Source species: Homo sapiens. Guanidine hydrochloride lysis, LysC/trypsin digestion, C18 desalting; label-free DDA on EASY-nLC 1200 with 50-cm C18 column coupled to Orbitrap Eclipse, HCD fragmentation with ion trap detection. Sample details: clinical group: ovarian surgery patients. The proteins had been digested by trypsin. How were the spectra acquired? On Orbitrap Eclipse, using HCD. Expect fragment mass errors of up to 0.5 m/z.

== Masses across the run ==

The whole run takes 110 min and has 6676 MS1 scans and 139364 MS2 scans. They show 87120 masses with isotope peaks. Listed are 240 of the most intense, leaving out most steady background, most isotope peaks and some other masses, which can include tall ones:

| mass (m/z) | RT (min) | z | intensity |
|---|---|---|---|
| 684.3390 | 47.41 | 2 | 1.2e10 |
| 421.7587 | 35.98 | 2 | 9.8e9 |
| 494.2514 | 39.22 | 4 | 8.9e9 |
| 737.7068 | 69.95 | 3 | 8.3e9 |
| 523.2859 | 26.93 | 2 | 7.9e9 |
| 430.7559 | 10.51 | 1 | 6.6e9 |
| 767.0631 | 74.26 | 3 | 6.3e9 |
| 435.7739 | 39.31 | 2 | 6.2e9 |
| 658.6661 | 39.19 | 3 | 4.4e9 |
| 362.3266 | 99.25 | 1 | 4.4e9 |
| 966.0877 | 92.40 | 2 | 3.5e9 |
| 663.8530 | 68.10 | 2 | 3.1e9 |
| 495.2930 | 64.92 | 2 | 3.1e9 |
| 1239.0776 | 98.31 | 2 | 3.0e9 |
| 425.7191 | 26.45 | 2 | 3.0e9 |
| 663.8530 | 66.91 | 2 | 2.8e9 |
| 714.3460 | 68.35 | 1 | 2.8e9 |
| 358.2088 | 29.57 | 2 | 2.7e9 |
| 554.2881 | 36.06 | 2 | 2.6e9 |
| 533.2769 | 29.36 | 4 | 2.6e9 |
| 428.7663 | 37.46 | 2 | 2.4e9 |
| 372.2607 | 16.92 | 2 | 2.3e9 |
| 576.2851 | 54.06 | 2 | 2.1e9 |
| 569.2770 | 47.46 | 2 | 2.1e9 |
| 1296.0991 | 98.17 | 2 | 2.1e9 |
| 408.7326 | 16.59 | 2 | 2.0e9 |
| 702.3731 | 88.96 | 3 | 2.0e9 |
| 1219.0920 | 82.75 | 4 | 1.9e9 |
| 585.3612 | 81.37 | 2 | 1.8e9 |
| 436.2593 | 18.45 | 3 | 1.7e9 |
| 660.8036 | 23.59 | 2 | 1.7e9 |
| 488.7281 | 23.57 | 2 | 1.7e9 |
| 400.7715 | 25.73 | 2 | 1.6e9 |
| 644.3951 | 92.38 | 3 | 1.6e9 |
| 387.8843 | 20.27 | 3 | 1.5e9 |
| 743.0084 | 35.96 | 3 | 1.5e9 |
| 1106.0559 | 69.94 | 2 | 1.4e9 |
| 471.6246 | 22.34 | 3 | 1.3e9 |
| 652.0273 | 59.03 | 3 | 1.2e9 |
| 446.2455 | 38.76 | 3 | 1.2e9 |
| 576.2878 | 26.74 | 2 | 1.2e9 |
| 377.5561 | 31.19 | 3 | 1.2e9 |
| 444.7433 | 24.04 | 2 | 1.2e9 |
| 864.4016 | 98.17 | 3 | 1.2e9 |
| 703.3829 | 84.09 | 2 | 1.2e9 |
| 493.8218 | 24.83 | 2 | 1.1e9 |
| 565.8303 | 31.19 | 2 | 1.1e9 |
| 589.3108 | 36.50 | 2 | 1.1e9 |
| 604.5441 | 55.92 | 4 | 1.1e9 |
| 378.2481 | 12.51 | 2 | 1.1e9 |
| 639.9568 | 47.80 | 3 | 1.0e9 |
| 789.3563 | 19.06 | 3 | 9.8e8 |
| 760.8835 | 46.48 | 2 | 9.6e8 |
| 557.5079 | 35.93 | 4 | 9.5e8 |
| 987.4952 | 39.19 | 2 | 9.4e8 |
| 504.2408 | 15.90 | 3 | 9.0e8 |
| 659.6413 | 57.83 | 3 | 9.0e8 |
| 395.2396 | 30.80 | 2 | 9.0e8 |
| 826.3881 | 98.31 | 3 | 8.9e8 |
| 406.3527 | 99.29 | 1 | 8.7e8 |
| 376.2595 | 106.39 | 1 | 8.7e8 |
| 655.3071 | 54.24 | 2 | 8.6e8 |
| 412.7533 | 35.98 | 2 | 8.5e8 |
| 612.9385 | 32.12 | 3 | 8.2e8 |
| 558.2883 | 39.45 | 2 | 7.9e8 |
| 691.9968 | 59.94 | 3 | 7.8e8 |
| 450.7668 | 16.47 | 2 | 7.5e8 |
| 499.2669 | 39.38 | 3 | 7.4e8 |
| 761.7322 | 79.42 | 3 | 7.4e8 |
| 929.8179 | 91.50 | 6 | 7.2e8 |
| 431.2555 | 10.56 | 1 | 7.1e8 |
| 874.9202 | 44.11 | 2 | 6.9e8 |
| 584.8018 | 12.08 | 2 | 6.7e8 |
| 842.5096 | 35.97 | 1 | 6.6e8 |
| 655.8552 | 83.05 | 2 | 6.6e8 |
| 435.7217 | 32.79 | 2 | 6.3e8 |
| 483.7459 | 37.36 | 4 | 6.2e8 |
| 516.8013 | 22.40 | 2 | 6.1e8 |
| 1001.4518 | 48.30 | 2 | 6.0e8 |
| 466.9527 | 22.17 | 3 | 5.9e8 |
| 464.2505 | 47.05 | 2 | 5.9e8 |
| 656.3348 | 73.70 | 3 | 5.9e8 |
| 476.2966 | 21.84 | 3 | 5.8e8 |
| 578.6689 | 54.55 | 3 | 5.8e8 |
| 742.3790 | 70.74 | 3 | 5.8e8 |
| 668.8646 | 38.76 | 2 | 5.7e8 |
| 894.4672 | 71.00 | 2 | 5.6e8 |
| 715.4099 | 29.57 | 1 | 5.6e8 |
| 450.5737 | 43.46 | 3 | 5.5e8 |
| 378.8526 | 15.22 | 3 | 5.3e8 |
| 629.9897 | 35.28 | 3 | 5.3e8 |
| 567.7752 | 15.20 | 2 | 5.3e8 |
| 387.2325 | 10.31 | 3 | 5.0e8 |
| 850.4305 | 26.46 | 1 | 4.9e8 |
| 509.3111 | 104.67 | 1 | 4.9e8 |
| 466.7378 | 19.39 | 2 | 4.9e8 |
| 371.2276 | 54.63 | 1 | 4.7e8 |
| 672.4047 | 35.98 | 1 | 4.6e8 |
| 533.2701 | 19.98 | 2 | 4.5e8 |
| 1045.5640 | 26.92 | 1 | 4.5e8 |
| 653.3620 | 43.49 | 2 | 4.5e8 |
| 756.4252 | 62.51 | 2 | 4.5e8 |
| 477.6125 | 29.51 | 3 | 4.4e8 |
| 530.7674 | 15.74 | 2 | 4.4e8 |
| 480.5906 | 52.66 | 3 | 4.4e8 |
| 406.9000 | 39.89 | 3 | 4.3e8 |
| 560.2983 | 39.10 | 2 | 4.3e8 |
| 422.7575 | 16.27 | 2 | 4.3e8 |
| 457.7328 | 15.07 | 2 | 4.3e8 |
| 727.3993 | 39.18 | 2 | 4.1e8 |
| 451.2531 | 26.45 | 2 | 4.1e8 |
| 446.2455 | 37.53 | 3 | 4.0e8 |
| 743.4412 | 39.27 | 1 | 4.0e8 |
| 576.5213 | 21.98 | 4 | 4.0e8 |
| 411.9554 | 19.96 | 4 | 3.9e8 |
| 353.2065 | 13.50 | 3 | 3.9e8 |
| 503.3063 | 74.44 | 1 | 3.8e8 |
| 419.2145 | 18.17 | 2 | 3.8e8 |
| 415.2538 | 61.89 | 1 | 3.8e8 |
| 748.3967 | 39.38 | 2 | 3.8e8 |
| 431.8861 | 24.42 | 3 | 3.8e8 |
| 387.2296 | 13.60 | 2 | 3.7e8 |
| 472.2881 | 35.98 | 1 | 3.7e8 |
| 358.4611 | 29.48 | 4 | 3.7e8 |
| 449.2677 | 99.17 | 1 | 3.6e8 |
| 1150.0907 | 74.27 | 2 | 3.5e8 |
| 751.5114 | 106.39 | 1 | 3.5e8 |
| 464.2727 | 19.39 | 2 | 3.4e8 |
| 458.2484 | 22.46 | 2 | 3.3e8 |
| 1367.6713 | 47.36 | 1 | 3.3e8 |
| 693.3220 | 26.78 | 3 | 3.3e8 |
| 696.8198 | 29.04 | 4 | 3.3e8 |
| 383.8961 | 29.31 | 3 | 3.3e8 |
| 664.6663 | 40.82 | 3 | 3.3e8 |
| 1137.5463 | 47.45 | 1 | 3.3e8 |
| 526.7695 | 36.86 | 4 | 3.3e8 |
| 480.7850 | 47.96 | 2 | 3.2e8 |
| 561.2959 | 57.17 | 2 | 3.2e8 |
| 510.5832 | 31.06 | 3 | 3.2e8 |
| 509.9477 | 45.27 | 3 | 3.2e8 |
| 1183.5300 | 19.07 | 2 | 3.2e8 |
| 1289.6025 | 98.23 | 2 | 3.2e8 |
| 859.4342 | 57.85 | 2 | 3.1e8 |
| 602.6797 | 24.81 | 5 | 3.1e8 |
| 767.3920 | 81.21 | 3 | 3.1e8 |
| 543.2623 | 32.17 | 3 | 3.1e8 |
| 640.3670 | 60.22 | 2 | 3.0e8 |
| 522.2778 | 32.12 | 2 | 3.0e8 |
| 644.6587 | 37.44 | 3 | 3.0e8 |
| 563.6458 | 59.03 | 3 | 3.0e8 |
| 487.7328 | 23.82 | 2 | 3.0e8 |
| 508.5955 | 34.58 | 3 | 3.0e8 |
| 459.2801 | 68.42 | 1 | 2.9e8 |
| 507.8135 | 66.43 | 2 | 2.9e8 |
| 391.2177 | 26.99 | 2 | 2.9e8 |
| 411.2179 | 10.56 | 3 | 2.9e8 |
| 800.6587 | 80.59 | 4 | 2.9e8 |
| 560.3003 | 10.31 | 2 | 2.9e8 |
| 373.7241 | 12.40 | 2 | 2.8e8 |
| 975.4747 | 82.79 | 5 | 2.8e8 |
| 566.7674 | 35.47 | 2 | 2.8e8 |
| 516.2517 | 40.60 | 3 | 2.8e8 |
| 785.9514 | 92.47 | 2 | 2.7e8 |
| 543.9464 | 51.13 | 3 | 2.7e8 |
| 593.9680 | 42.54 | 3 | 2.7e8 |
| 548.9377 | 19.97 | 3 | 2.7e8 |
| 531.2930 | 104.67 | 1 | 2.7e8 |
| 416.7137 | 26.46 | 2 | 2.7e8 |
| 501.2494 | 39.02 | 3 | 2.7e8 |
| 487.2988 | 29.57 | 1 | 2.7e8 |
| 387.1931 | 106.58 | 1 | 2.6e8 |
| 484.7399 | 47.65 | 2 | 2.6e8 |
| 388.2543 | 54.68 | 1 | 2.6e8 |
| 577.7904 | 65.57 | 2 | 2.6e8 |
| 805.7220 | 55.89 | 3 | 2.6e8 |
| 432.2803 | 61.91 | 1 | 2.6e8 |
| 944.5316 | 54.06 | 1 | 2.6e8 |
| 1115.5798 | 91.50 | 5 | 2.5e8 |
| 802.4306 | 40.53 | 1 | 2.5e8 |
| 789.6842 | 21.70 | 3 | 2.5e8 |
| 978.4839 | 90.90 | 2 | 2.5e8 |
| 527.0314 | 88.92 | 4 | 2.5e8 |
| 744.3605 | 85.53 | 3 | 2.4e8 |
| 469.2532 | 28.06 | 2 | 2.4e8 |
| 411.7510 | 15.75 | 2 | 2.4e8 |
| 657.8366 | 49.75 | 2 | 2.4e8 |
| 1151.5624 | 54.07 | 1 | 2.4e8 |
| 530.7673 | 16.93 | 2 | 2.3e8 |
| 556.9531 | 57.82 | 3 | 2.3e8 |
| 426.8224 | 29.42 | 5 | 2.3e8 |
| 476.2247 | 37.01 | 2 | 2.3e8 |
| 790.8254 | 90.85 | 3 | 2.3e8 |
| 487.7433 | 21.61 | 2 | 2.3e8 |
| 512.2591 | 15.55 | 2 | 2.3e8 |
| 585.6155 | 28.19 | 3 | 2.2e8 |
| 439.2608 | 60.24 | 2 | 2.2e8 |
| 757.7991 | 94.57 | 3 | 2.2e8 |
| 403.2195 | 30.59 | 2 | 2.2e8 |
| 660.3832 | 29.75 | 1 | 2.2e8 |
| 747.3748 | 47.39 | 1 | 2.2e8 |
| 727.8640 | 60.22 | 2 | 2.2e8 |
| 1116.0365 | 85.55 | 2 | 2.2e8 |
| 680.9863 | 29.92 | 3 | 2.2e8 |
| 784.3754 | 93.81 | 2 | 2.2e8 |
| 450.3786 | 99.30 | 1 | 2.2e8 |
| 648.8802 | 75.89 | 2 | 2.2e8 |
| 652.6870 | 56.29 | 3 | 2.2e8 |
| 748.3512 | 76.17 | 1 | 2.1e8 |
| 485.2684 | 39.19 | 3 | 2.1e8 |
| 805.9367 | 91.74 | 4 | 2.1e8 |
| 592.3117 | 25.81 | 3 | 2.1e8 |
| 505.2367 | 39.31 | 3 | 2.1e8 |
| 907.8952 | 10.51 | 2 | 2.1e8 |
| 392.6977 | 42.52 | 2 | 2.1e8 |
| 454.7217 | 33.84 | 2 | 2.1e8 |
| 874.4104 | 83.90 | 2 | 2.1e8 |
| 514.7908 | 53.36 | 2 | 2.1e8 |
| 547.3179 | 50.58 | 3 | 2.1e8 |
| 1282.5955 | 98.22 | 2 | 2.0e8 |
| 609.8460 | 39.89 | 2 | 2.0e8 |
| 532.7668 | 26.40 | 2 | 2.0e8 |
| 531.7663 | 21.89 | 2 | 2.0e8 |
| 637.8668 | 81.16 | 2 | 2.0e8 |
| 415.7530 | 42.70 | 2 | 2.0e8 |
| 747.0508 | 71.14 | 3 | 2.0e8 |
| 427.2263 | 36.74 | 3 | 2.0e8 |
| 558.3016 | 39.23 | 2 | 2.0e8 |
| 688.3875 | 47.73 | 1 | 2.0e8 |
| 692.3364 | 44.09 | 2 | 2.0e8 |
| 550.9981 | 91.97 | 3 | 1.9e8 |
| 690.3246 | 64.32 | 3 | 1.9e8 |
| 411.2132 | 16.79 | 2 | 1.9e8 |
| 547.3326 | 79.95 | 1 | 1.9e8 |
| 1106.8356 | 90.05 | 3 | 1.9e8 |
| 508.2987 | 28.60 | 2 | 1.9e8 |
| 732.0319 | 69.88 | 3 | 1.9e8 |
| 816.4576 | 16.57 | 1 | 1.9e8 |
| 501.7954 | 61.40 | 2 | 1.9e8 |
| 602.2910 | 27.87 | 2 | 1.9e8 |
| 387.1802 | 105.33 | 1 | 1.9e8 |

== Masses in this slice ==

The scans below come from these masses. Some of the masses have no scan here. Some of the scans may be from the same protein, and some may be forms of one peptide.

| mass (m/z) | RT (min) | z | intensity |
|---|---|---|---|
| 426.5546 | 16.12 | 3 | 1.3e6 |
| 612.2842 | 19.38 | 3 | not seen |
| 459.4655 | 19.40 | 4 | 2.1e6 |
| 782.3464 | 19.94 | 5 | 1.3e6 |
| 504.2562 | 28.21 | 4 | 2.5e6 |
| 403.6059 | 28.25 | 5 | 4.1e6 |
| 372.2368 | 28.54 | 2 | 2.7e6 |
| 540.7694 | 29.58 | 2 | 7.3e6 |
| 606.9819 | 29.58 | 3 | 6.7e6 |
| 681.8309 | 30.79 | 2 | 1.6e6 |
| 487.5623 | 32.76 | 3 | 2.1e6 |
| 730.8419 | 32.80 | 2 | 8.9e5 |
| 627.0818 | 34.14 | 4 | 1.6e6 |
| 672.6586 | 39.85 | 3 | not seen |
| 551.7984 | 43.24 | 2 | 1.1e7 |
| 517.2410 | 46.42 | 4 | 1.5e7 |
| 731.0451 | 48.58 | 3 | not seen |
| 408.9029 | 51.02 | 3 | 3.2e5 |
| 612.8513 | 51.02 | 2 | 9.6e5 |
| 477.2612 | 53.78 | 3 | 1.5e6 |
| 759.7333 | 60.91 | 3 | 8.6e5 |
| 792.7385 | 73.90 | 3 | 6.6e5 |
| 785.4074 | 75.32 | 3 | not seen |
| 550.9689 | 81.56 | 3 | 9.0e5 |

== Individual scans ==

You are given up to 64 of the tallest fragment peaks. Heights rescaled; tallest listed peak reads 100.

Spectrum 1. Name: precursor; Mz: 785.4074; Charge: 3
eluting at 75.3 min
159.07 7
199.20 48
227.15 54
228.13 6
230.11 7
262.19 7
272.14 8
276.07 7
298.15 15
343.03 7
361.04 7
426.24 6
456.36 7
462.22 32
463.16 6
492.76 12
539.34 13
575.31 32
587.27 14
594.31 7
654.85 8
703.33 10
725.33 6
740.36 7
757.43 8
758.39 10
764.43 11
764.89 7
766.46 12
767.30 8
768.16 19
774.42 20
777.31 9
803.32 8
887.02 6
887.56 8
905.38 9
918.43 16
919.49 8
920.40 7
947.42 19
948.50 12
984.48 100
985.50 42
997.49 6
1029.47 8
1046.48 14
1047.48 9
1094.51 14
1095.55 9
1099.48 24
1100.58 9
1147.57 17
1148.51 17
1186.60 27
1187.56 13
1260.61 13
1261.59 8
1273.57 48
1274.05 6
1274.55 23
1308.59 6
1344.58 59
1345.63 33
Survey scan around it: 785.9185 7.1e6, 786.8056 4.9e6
Explained peaks:
276.07	y2
462.22	y3
575.31	y4
803.32	y6
918.43	y7
1046.48	y8
1147.57	y9
1260.61	y10
426.24	b4
539.34	b5
1094.51	b10
1308.59	b12
654.85	b12²⁺
1029.47	y8-NH3
766.46	b8-H2O
777.31	y12-NH3²⁺ or y12-H2O²⁺
947.42	b9 or b17²⁺
159.07	immonium W
463.16	y3+i
919.49	y7+i
1047.48	y8+i
1095.55	b10+i
1261.59	y10+i
Top candidate: VRAVIGSTYM[Oxidation]LTQDEVLWEK (prob. 0.99)

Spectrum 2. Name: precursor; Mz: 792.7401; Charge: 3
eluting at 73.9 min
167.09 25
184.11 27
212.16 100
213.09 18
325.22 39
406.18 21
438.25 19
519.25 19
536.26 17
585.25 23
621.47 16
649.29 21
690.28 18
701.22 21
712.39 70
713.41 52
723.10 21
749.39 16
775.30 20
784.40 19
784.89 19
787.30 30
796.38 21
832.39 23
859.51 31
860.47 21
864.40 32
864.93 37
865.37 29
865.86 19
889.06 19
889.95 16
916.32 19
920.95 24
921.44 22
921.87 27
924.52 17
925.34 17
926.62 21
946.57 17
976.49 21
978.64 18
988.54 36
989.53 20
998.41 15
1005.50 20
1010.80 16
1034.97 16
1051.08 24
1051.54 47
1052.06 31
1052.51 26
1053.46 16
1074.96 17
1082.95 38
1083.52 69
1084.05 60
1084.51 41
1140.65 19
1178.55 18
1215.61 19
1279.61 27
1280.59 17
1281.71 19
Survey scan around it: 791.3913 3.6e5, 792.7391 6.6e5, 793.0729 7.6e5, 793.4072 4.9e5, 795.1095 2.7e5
Explained peaks:
712.39	y6
859.51	y7
988.54	y8
1279.61	y10
864.40	y14²⁺
920.95	y15²⁺
1034.97	y17²⁺
1083.52	y18²⁺
212.16	b2
536.26	b5
649.29	b6
325.22	b6²⁺
796.38	b7
998.41	b9
406.18	b4-NH3
519.25	b5-NH3
184.11	a2
690.28	y17³⁺ or y11²⁺
860.47	y7+i
989.53	y8+i
1280.59	y10+i
Top candidate: PNPNLLFSDVYQEM[Oxidation]PAQLRK (prob. 0.99)

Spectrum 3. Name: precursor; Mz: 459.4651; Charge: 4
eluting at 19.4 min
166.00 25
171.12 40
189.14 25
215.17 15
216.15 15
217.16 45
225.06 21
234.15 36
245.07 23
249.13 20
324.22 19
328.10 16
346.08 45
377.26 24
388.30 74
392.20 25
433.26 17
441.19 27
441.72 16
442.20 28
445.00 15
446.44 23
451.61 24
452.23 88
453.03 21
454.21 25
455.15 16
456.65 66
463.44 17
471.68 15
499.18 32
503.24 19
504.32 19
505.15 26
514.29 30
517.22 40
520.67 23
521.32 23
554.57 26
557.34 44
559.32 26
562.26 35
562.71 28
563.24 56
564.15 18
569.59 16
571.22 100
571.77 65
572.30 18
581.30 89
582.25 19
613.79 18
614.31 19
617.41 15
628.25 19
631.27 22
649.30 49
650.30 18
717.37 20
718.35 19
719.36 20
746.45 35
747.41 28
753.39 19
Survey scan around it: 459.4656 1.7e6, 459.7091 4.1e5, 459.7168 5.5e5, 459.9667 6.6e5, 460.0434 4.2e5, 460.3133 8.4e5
Explained peaks:
234.15	y2
452.23	y4
581.30	y5
217.16	b2
346.08	b3
746.45	b6
514.29	b9²⁺
571.22	b10²⁺
216.15	y2-H2O
328.10	b3-H2O
189.14	a2
562.26	b10-H2O²⁺ or a5
582.25	y5+i
Top candidate: TDEFPRHGSNIEAM[Oxidation]SK (prob. 0.99)

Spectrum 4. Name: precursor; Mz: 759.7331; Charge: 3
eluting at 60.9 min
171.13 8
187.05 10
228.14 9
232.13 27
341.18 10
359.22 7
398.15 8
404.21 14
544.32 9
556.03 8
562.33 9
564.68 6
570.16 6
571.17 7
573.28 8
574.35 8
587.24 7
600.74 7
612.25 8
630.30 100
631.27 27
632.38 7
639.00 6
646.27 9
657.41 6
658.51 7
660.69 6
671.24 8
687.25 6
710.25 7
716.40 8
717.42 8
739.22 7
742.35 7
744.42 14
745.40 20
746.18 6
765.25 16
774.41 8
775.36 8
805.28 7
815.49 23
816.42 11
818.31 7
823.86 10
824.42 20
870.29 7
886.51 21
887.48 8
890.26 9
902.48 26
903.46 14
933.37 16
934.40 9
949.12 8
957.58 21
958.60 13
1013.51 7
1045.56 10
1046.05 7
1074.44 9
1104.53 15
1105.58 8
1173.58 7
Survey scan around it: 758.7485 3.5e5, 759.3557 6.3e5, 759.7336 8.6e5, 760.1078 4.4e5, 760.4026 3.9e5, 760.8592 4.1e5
Explained peaks:
359.22	y3
544.32	y5
657.41	y6
744.42	y7
815.49	y8
886.51	y9
957.58	y10
1104.53	y11
745.40	b7
1074.44	b10
1173.58	b11
587.24	b11²⁺
660.69	b12²⁺
341.18	y3-H2O
571.17	b6-H2O
228.14	y2-H2O or b3-H2O
816.42	y8+i
887.48	y9+i
958.60	y10+i
1105.58	y11+i
Top candidate: STGETIRSQNVM[Oxidation]AAASIANIVK (prob. 0.99)

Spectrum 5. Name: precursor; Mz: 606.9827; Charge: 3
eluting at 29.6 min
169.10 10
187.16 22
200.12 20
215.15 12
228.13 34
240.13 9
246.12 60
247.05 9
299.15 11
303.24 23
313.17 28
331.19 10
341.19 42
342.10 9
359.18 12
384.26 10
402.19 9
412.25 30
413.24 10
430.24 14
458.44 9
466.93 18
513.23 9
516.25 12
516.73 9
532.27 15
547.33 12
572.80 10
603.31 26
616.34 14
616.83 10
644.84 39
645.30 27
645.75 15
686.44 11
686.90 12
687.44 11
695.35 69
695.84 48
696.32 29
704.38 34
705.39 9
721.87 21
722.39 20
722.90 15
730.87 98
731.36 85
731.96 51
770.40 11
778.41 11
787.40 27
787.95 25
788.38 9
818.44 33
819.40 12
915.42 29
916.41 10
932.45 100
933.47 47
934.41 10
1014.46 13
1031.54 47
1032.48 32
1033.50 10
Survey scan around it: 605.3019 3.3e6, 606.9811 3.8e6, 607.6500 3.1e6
Explained peaks:
303.24	y2
731.36	y6
1031.54	y9
516.25	y9²⁺
644.84	y11²⁺
695.35	y12²⁺
787.40	y14²⁺
246.12	b3
616.34	y5-H2O
228.13	b3-H2O
513.23	b6-H2O
430.24	b5 or y11³⁺
1032.48	y9+i
Top candidate: STGSPTQETQAPFIAKR (prob. 0.99)

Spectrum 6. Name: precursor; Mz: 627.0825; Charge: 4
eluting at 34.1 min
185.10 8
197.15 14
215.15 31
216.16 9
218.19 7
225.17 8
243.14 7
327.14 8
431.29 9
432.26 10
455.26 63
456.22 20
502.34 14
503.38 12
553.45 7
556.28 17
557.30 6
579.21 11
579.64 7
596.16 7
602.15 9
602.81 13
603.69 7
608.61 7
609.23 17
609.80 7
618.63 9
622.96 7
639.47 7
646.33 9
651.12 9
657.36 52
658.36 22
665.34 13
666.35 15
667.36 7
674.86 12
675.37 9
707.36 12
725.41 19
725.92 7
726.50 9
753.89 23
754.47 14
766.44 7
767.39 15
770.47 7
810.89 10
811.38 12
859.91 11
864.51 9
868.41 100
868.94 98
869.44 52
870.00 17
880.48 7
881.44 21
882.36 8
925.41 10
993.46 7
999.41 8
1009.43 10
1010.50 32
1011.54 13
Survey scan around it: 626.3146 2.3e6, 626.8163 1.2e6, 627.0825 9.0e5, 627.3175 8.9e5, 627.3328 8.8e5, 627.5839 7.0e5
Explained peaks:
455.26	y4
556.28	y5
657.36	y6
770.47	y7
999.41	y9
185.10	b2
553.45	b10²⁺
602.81	b11²⁺
646.33	b12²⁺
674.86	b13²⁺
753.89	b15²⁺
811.38	b16²⁺
868.41	b17²⁺
925.41	b18²⁺
243.14	y2-H2O
639.47	y6-H2O
725.41	b14²⁺ or a7
456.22	y4+i
557.30	y5+i
658.36	y6+i
Top candidate: IARPEEGRPVVSGTGNDITTPPNK (prob. 0.99)

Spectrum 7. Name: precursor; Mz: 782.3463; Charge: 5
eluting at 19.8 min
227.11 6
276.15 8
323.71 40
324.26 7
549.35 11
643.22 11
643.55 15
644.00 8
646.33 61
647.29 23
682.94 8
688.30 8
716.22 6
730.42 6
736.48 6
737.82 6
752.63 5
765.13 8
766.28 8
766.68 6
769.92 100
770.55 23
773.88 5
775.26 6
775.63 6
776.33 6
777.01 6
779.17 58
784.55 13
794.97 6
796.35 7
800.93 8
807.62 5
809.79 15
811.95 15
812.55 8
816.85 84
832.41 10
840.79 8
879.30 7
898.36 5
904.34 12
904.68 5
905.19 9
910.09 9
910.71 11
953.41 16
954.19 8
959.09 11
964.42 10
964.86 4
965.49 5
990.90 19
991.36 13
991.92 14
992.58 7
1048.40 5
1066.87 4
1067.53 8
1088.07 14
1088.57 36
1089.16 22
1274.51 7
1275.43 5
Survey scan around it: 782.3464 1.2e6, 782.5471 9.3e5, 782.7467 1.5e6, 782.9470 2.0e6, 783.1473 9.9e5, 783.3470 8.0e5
Explained peaks:
276.15	y2
549.35	y5
646.33	y6
323.71	y6²⁺
832.41	y8
1048.40	y10
794.97	y15²⁺
964.42	y18²⁺
643.55	y18³⁺
953.41	y27³⁺
688.30	b6
904.34	b8
898.36	b16²⁺
990.90	b18²⁺
1088.57	b30³⁺
647.29	y6+i
Top candidate: SEREGESEM[Oxidation]EGGSEREGKPEIEGKPESEGEPGSETR (prob. 0.99)

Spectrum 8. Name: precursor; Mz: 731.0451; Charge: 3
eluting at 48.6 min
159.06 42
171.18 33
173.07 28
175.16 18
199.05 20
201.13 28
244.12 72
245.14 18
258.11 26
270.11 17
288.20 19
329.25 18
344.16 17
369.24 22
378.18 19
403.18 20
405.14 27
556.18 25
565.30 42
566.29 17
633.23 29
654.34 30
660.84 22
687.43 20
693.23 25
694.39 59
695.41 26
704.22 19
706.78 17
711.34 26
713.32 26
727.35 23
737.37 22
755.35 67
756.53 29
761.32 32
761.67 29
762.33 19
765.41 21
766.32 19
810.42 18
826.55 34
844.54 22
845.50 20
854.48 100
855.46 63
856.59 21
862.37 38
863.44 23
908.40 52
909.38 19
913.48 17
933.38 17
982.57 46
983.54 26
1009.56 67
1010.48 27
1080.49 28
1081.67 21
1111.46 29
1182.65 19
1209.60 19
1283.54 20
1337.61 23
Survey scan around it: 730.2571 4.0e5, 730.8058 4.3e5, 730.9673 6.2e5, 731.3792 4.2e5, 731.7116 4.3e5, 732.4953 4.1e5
Explained peaks:
244.12	y2
633.23	y5
761.32	y6
908.40	y7
1009.56	y8
1080.49	y9
1209.60	y10
1337.61	y11
826.55	y14²⁺
862.37	y15²⁺
199.05	b2
654.34	b6
755.35	b7
378.18	b7²⁺
854.48	b8
982.57	b9
1111.46	b10
556.18	b10²⁺
1182.65	b11
1283.54	b12
737.37	b7-H2O
706.78	b13-H2O²⁺
844.54	b15-H2O²⁺
171.18	a2
727.35	a7
756.53	b7+i
855.46	b8+i
909.38	y7+i
983.54	b9+i
1010.48	y8+i
1081.67	y9+i
Top candidate: VVNRANTVQEATFQM[Oxidation]ELPK (prob. 0.99)

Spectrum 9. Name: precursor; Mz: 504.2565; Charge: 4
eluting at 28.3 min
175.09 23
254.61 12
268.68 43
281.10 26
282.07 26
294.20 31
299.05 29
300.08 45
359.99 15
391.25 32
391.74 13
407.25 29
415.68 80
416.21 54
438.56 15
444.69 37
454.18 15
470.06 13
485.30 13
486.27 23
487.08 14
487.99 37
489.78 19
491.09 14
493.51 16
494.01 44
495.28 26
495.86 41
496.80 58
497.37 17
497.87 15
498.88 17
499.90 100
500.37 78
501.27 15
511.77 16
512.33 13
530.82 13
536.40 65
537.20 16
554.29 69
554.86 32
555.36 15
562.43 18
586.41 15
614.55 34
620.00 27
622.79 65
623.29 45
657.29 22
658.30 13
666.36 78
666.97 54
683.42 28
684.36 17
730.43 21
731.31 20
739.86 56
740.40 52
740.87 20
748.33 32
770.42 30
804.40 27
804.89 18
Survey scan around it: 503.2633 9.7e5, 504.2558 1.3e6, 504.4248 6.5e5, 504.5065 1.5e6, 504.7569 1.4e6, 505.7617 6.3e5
Explained peaks:
175.09	y1
416.21	y3
496.80	y7²⁺
554.29	y8²⁺
622.79	y9²⁺
415.68	y9³⁺
666.36	y10²⁺
444.69	y10³⁺
739.86	y11²⁺
804.40	y12²⁺
294.20	b2
407.25	b3
536.40	b4
268.68	b4²⁺
683.42	b5
770.42	b6
454.18	b7²⁺
511.77	b8²⁺
499.90	precursor-H2O⁴⁺
684.36	b5+i
Top candidate: RHLEFSHDQYRELQR (prob. 0.99)

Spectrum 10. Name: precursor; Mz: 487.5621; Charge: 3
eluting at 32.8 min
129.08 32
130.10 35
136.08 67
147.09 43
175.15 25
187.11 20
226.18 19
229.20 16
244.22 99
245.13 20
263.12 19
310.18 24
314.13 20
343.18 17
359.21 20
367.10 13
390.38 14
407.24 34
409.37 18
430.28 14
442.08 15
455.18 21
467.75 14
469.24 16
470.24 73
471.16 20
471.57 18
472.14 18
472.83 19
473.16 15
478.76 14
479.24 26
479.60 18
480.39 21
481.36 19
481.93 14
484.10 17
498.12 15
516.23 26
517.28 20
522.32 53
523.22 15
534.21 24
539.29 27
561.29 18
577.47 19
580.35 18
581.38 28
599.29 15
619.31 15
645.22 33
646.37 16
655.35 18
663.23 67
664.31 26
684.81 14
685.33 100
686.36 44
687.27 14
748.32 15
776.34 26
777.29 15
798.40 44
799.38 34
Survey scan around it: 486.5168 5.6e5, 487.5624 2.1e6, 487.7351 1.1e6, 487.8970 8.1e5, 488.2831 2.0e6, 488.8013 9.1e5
Explained peaks:
147.09	y1
244.22	y2
407.24	y3
522.32	y4
685.33	y5
343.18	y5²⁺
798.40	y6
534.21	b4
663.23	b5
776.34	b6
470.24	b7²⁺
129.08	y1-H2O
130.10	y1-NH3
226.18	y2-H2O
516.23	b4-H2O
136.08	immonium Y
523.22	y4+i
664.31	b5+i
686.36	y5+i
777.29	b6+i
Top candidate: ERM[Oxidation]TELYDYPK (prob. 0.99)

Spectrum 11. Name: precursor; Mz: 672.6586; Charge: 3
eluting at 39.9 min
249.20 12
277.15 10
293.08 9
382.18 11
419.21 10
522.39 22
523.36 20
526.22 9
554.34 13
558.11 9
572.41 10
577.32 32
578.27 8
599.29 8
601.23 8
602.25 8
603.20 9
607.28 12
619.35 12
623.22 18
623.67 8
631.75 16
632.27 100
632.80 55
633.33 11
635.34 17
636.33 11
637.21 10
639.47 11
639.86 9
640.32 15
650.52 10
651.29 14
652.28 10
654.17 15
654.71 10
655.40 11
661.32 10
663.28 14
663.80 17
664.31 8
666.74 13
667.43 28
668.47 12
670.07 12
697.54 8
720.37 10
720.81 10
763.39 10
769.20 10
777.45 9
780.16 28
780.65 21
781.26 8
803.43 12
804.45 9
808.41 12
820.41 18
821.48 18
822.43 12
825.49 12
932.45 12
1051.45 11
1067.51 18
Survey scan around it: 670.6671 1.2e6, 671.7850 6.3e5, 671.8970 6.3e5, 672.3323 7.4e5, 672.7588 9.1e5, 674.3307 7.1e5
Explained peaks:
577.32	y5
522.39	b4
635.34	b5
763.39	b6
720.37	b12²⁺
803.43	b7-NH3 or y7-NH3
820.41	y7 or b7
666.74	precursor-H2O³⁺
578.27	y5+i
Top candidate: DRLHLQGQTM[Oxidation]QDPFGEK (prob. 0.99)

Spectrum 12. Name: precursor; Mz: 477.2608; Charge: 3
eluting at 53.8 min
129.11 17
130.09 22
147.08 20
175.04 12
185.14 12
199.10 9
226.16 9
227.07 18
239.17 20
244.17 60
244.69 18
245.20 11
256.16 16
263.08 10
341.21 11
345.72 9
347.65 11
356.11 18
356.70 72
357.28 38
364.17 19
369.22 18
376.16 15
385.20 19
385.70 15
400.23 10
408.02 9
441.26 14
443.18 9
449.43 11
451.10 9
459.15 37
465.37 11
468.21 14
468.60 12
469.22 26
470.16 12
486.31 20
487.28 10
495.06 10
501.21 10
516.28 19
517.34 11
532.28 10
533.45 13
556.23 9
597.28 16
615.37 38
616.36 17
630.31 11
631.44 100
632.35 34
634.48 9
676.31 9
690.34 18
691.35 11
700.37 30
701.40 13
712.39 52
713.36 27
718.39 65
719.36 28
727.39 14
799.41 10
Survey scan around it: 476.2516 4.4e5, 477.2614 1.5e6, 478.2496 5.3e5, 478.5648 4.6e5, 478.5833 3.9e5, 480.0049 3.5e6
Explained peaks:
147.08	y1
244.17	y2
357.28	y3
486.31	y4
615.37	y5
712.39	y6
356.70	y6²⁺
799.41	y7
400.23	y7²⁺
256.16	b2
369.22	b3
185.14	b3²⁺
516.28	b4
631.44	b5
718.39	b6
130.09	y1-NH3
226.16	y2-H2O
597.28	y5-H2O
239.17	b2-NH3
700.37	b6-H2O
616.36	y5+i
632.35	b5+i
701.40	b6-H2O+i
713.36	y6+i
719.36	b6+i
Top candidate: VRIFDSPEELPK (prob. 0.99)

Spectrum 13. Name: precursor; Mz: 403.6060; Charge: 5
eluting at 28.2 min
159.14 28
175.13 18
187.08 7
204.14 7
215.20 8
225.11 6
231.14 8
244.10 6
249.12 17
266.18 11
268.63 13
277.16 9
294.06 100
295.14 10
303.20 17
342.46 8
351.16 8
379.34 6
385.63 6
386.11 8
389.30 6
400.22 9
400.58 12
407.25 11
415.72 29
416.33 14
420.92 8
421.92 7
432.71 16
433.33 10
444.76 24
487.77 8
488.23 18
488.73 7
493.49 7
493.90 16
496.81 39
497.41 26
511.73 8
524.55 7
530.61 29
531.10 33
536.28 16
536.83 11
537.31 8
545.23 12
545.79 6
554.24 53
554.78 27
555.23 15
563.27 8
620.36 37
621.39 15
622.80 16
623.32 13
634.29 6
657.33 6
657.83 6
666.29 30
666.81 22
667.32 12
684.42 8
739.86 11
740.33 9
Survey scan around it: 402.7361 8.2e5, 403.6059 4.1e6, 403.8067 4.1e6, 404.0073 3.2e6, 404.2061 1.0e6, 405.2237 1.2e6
The same neutral mass as scan 9, at another charge and at about the same time. Shared peaks include scan 9's b8²⁺, y1, y3, y7²⁺, y8²⁺, y9²⁺, y10²⁺ and y11²⁺.
Explained peaks:
175.13	y1
303.20	y2
416.33	y3
545.23	y4
496.81	y7²⁺
554.24	y8²⁺
622.80	y9²⁺
666.81	y10²⁺
739.86	y11²⁺
620.36	y14³⁺
294.06	b2
407.25	b3
204.14	b3²⁺
536.28	b4
268.63	b4²⁺
511.73	b8²⁺
684.42	y5-NH3
277.16	b2-NH3
389.30	b3-H2O
266.18	a2
379.34	a3
400.22	precursor-H2O⁵⁺
Top candidate: RHLEFSHDQYRELQR (prob. 0.99)

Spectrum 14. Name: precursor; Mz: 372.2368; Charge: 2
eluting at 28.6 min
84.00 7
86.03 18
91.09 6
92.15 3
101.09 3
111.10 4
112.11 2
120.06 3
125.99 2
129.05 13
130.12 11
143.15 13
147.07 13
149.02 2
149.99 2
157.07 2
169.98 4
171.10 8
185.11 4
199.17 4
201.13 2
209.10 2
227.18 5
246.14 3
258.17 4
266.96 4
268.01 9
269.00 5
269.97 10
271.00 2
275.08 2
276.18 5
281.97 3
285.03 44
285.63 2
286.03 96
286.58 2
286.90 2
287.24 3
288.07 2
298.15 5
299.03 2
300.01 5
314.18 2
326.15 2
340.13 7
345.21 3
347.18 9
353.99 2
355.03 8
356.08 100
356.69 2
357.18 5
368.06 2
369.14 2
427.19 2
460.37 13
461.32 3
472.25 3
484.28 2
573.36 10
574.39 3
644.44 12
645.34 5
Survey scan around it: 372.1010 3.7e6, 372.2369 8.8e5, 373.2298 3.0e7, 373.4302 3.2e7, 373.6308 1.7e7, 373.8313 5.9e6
Explained peaks:
147.07	y1
276.18	y2
347.18	y3
460.37	y4
573.36	y5
644.44	y6
171.10	b2
129.05	y1-H2O
258.17	y2-H2O
143.15	a2
86.03	immonium L/I
461.32	y4+i
574.39	y5+i
645.34	y6+i
Top candidate: VAILAEK (prob. 0.95)

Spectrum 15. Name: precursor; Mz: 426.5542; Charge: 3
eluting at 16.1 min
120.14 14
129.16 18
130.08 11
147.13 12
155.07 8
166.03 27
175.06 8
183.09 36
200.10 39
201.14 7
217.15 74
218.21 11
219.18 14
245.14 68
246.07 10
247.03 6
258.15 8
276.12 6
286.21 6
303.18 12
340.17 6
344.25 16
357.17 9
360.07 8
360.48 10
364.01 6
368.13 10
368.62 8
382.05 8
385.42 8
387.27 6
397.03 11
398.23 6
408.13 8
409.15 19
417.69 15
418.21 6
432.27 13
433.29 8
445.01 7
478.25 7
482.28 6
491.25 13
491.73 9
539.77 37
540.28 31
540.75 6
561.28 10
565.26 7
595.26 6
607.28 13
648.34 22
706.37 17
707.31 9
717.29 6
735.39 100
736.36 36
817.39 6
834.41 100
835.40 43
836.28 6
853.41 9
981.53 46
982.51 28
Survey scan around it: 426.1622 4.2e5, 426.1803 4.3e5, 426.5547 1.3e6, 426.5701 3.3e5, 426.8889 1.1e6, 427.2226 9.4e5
Explained peaks:
147.13	y1
303.18	y2
432.27	y3
561.28	y4
648.34	y5
735.39	y6
368.13	y6²⁺
834.41	y7
417.69	y7²⁺
981.53	y8
491.25	y8²⁺
539.77	y9²⁺
360.48	y9³⁺
200.10	b2
717.29	b7
129.16	y1-H2O
286.21	y2-NH3
817.39	y7-NH3
482.28	y8-H2O²⁺
183.09	b2-NH3
120.14	immonium F
736.36	y6+i
835.40	y7+i
982.51	y8+i
Top candidate: AQPFVSSEERK (prob. 0.99)

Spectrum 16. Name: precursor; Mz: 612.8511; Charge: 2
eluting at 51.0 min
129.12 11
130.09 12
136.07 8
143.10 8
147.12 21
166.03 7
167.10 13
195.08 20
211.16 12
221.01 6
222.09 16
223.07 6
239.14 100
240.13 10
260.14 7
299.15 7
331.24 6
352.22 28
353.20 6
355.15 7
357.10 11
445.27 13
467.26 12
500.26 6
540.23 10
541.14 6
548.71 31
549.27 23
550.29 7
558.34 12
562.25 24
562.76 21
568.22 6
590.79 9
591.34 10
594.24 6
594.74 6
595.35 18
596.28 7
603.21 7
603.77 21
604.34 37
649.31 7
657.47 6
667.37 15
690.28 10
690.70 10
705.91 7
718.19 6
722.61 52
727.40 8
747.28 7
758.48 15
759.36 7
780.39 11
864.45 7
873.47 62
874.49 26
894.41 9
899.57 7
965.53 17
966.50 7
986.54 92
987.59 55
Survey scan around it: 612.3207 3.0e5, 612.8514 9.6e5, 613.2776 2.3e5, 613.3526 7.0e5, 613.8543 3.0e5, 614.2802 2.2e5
Explained peaks:
147.12	y1
260.14	y2
331.24	y3
445.27	y4
558.34	y5
657.47	y6
758.48	y7
873.47	y8
986.54	y9
562.25	y10²⁺
239.14	b2
352.22	b3
467.26	b4
568.22	b5
667.37	b6
780.39	b7
894.41	b8
965.53	b9
129.12	y1-H2O
130.09	y1-NH3
221.01	b2-H2O
222.09	b2-NH3
649.31	b6-H2O
211.16	a2
604.34	precursor-H2O²⁺
353.20	b3+i
759.36	y7+i
874.49	y8+i
966.50	b9+i
987.59	y9+i
Top candidate: THIDTVINALK (prob. 0.99)

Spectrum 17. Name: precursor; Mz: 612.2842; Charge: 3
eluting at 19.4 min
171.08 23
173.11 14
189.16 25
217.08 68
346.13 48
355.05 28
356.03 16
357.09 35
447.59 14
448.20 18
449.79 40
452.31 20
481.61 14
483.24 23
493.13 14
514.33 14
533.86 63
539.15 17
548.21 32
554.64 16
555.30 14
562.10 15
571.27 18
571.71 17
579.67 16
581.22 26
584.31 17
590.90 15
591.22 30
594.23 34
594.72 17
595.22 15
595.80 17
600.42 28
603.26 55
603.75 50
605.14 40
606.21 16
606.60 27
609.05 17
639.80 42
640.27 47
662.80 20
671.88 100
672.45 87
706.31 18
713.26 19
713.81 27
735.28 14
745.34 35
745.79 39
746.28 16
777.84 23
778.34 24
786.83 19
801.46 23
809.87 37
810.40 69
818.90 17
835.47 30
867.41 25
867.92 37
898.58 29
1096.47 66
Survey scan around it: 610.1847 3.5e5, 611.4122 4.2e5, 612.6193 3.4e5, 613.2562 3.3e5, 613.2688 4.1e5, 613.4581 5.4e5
The same neutral mass as scan 3, in a different charge state and at about the same time. Shared peaks include scan 3's b2, b3, b9²⁺, b10²⁺, y4 and y5.
Explained peaks:
452.31	y4
581.22	y5
448.20	y8²⁺
671.88	y12²⁺
745.79	y13²⁺
809.87	y14²⁺
867.41	y15²⁺
217.08	b2
346.13	b3
493.13	b4
514.33	b9²⁺
571.27	b10²⁺
189.16	a2
606.60	precursor-H2O³⁺
Top candidate: TDEFPRHGSNIEAM[Oxidation]SK (prob. 0.99)

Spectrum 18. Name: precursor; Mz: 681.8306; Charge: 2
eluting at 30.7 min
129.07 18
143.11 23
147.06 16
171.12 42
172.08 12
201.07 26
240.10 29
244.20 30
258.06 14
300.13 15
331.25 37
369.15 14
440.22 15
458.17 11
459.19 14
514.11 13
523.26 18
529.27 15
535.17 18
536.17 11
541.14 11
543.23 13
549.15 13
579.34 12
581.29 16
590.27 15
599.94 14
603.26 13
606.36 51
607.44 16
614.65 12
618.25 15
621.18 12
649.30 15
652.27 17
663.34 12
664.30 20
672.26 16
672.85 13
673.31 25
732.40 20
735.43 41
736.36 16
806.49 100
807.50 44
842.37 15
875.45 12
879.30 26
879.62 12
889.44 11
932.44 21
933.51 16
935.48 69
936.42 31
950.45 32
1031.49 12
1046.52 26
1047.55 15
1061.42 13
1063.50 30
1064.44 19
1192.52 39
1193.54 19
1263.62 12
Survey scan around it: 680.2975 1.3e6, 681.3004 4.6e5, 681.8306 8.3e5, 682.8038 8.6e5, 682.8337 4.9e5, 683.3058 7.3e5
Explained peaks:
147.06	y1
244.20	y2
331.25	y3
459.19	y4
606.36	y5
735.43	y6
806.49	y7
935.48	y8
1063.50	y9
1192.52	y10
1263.62	y11
171.12	b2
300.13	b3
129.07	y1-H2O
1046.52	y9-NH3
143.11	a2
529.27	a5
672.85	precursor-H2O²⁺
607.44	y5+i
736.36	y6+i
807.50	y7+i
936.42	y8+i
1047.55	y9-NH3+i
1064.44	y9+i
1193.54	y10+i
Top candidate: VAEQEAEFQSPK (prob. 0.99)

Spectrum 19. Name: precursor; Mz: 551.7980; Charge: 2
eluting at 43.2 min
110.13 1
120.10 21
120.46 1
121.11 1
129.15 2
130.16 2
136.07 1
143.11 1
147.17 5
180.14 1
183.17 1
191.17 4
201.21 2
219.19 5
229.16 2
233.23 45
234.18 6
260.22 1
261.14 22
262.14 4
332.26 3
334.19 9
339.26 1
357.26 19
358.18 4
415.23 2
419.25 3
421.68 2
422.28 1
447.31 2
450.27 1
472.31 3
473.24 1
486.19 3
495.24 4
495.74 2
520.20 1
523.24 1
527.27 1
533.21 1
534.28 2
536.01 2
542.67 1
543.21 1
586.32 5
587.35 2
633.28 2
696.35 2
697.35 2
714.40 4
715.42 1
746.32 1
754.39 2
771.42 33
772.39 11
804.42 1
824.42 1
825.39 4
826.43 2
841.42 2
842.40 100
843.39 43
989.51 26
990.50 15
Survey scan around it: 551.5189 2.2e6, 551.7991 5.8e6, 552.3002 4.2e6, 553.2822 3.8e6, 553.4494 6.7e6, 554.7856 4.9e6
Explained peaks:
147.17	y1
357.26	y3
472.31	y4
586.32	y5
714.40	y6
771.42	y7
842.40	y8
989.51	y9
495.24	y9²⁺
261.14	b2
332.26	b3
129.15	y1-H2O
696.35	y6-H2O
697.35	y6-NH3
233.23	a2
120.10	immonium F
358.18	y3+i
473.24	y4+i
587.35	y5+i
715.42	y6+i
772.39	y7+i
990.50	y9+i
Top candidate: IFAGQNDPLK (prob. 0.99)

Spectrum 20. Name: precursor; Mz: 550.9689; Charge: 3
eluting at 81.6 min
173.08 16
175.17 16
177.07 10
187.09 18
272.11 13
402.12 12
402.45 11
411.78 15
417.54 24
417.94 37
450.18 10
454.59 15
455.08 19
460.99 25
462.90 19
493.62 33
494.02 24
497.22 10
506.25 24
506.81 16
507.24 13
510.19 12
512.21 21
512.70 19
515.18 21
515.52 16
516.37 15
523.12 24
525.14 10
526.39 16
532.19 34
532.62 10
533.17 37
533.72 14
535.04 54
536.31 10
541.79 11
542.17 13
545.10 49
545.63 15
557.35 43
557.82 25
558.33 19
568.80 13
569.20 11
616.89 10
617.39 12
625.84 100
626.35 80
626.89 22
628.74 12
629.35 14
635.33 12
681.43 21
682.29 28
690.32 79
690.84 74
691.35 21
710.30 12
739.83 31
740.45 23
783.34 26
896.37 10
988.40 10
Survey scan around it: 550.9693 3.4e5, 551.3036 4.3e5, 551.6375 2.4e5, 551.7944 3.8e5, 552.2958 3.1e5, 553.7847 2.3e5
Explained peaks:
175.17	y1
402.12	y4
515.18	y5
450.18	y8²⁺
506.81	y9²⁺
557.35	y10²⁺
626.35	y11²⁺
417.94	y11³⁺
690.32	y12²⁺
739.83	y13²⁺
532.19	y14³⁺
173.08	b2
272.11	b3
512.21	b9²⁺
568.80	b10²⁺
682.29	b13²⁺
545.10	precursor-H2O³⁺
Top candidate: GDVEHTIRDILGGIR (prob. 0.99)

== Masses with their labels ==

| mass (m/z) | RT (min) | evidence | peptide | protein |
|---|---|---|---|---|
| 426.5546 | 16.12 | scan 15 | AQPFVSSEERK | GYG1 |
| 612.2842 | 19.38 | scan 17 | TDEFPRHGSNIEAM[Oxidation]SK | ACAT2 |
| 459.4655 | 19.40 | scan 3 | TDEFPRHGSNIEAM[Oxidation]SK | ACAT2 |
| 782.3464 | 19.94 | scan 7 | SEREGESEM[Oxidation]EGGSEREGKPEIEGKPESEGEPGSETR | TCEAL4 |
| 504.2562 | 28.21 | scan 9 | RHLEFSHDQYRELQR | NANS |
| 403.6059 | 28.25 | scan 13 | RHLEFSHDQYRELQR | NANS |
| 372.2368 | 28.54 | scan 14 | VAILAEK | AP2A1 (or a close relative) |
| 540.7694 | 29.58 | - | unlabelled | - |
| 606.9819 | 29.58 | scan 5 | STGSPTQETQAPFIAKR | a variant or close relative of ZNF185 |
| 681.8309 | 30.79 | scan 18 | VAEQEAEFQSPK | ITIH4 |
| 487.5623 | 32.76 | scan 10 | ERM[Oxidation]TELYDYPK | PREP |
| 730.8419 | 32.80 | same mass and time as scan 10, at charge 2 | ERM[Oxidation]TELYDYPK | PREP |
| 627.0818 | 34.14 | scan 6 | IARPEEGRPVVSGTGNDITTPPNK | MAP4 |
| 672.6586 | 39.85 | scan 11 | DRLHLQGQTM[Oxidation]QDPFGEK | UBE2Z |
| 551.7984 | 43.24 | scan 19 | IFAGQNDPLK | MAP4 |
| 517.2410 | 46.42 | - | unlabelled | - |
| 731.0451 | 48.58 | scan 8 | VVNRANTVQEATFQM[Oxidation]ELPK | ITIH4 |
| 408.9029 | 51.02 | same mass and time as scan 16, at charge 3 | THIDTVINALK | AP2A1 |
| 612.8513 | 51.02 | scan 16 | THIDTVINALK | AP2A1 |
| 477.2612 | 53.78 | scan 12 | VRIFDSPEELPK | NUP214 |
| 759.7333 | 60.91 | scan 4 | STGETIRSQNVM[Oxidation]AAASIANIVK | TCP1 |
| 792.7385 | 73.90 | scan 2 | PNPNLLFSDVYQEM[Oxidation]PAQLRK | BCKDHA |
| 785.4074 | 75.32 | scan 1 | VRAVIGSTYM[Oxidation]LTQDEVLWEK | MVP |
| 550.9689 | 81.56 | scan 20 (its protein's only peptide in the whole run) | GDVEHTIRDILGGIR | GMPR2 (rests on one peptide) |

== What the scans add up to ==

- Scans 6 and 19: 2 peptides of Microtubule-associated protein 4 (MAP4, P27816). These scans cover residues 164-173 and 668-691 of its 1152 residues.
- Scans 8 and 18: 2 peptides of Inter-alpha-trypsin inhibitor heavy chain H4 (ITIH4, Q14624). These scans cover residues 57-75 and 526-537 of its 930 residues.
- Scans 14 and 16: 2 peptides of AP-2 complex subunit alpha-1 (AP2A1, O95782). These scans cover residues 368-378 and 428-434 of its 977 residues. 1 of the peptides could also come from a close relative.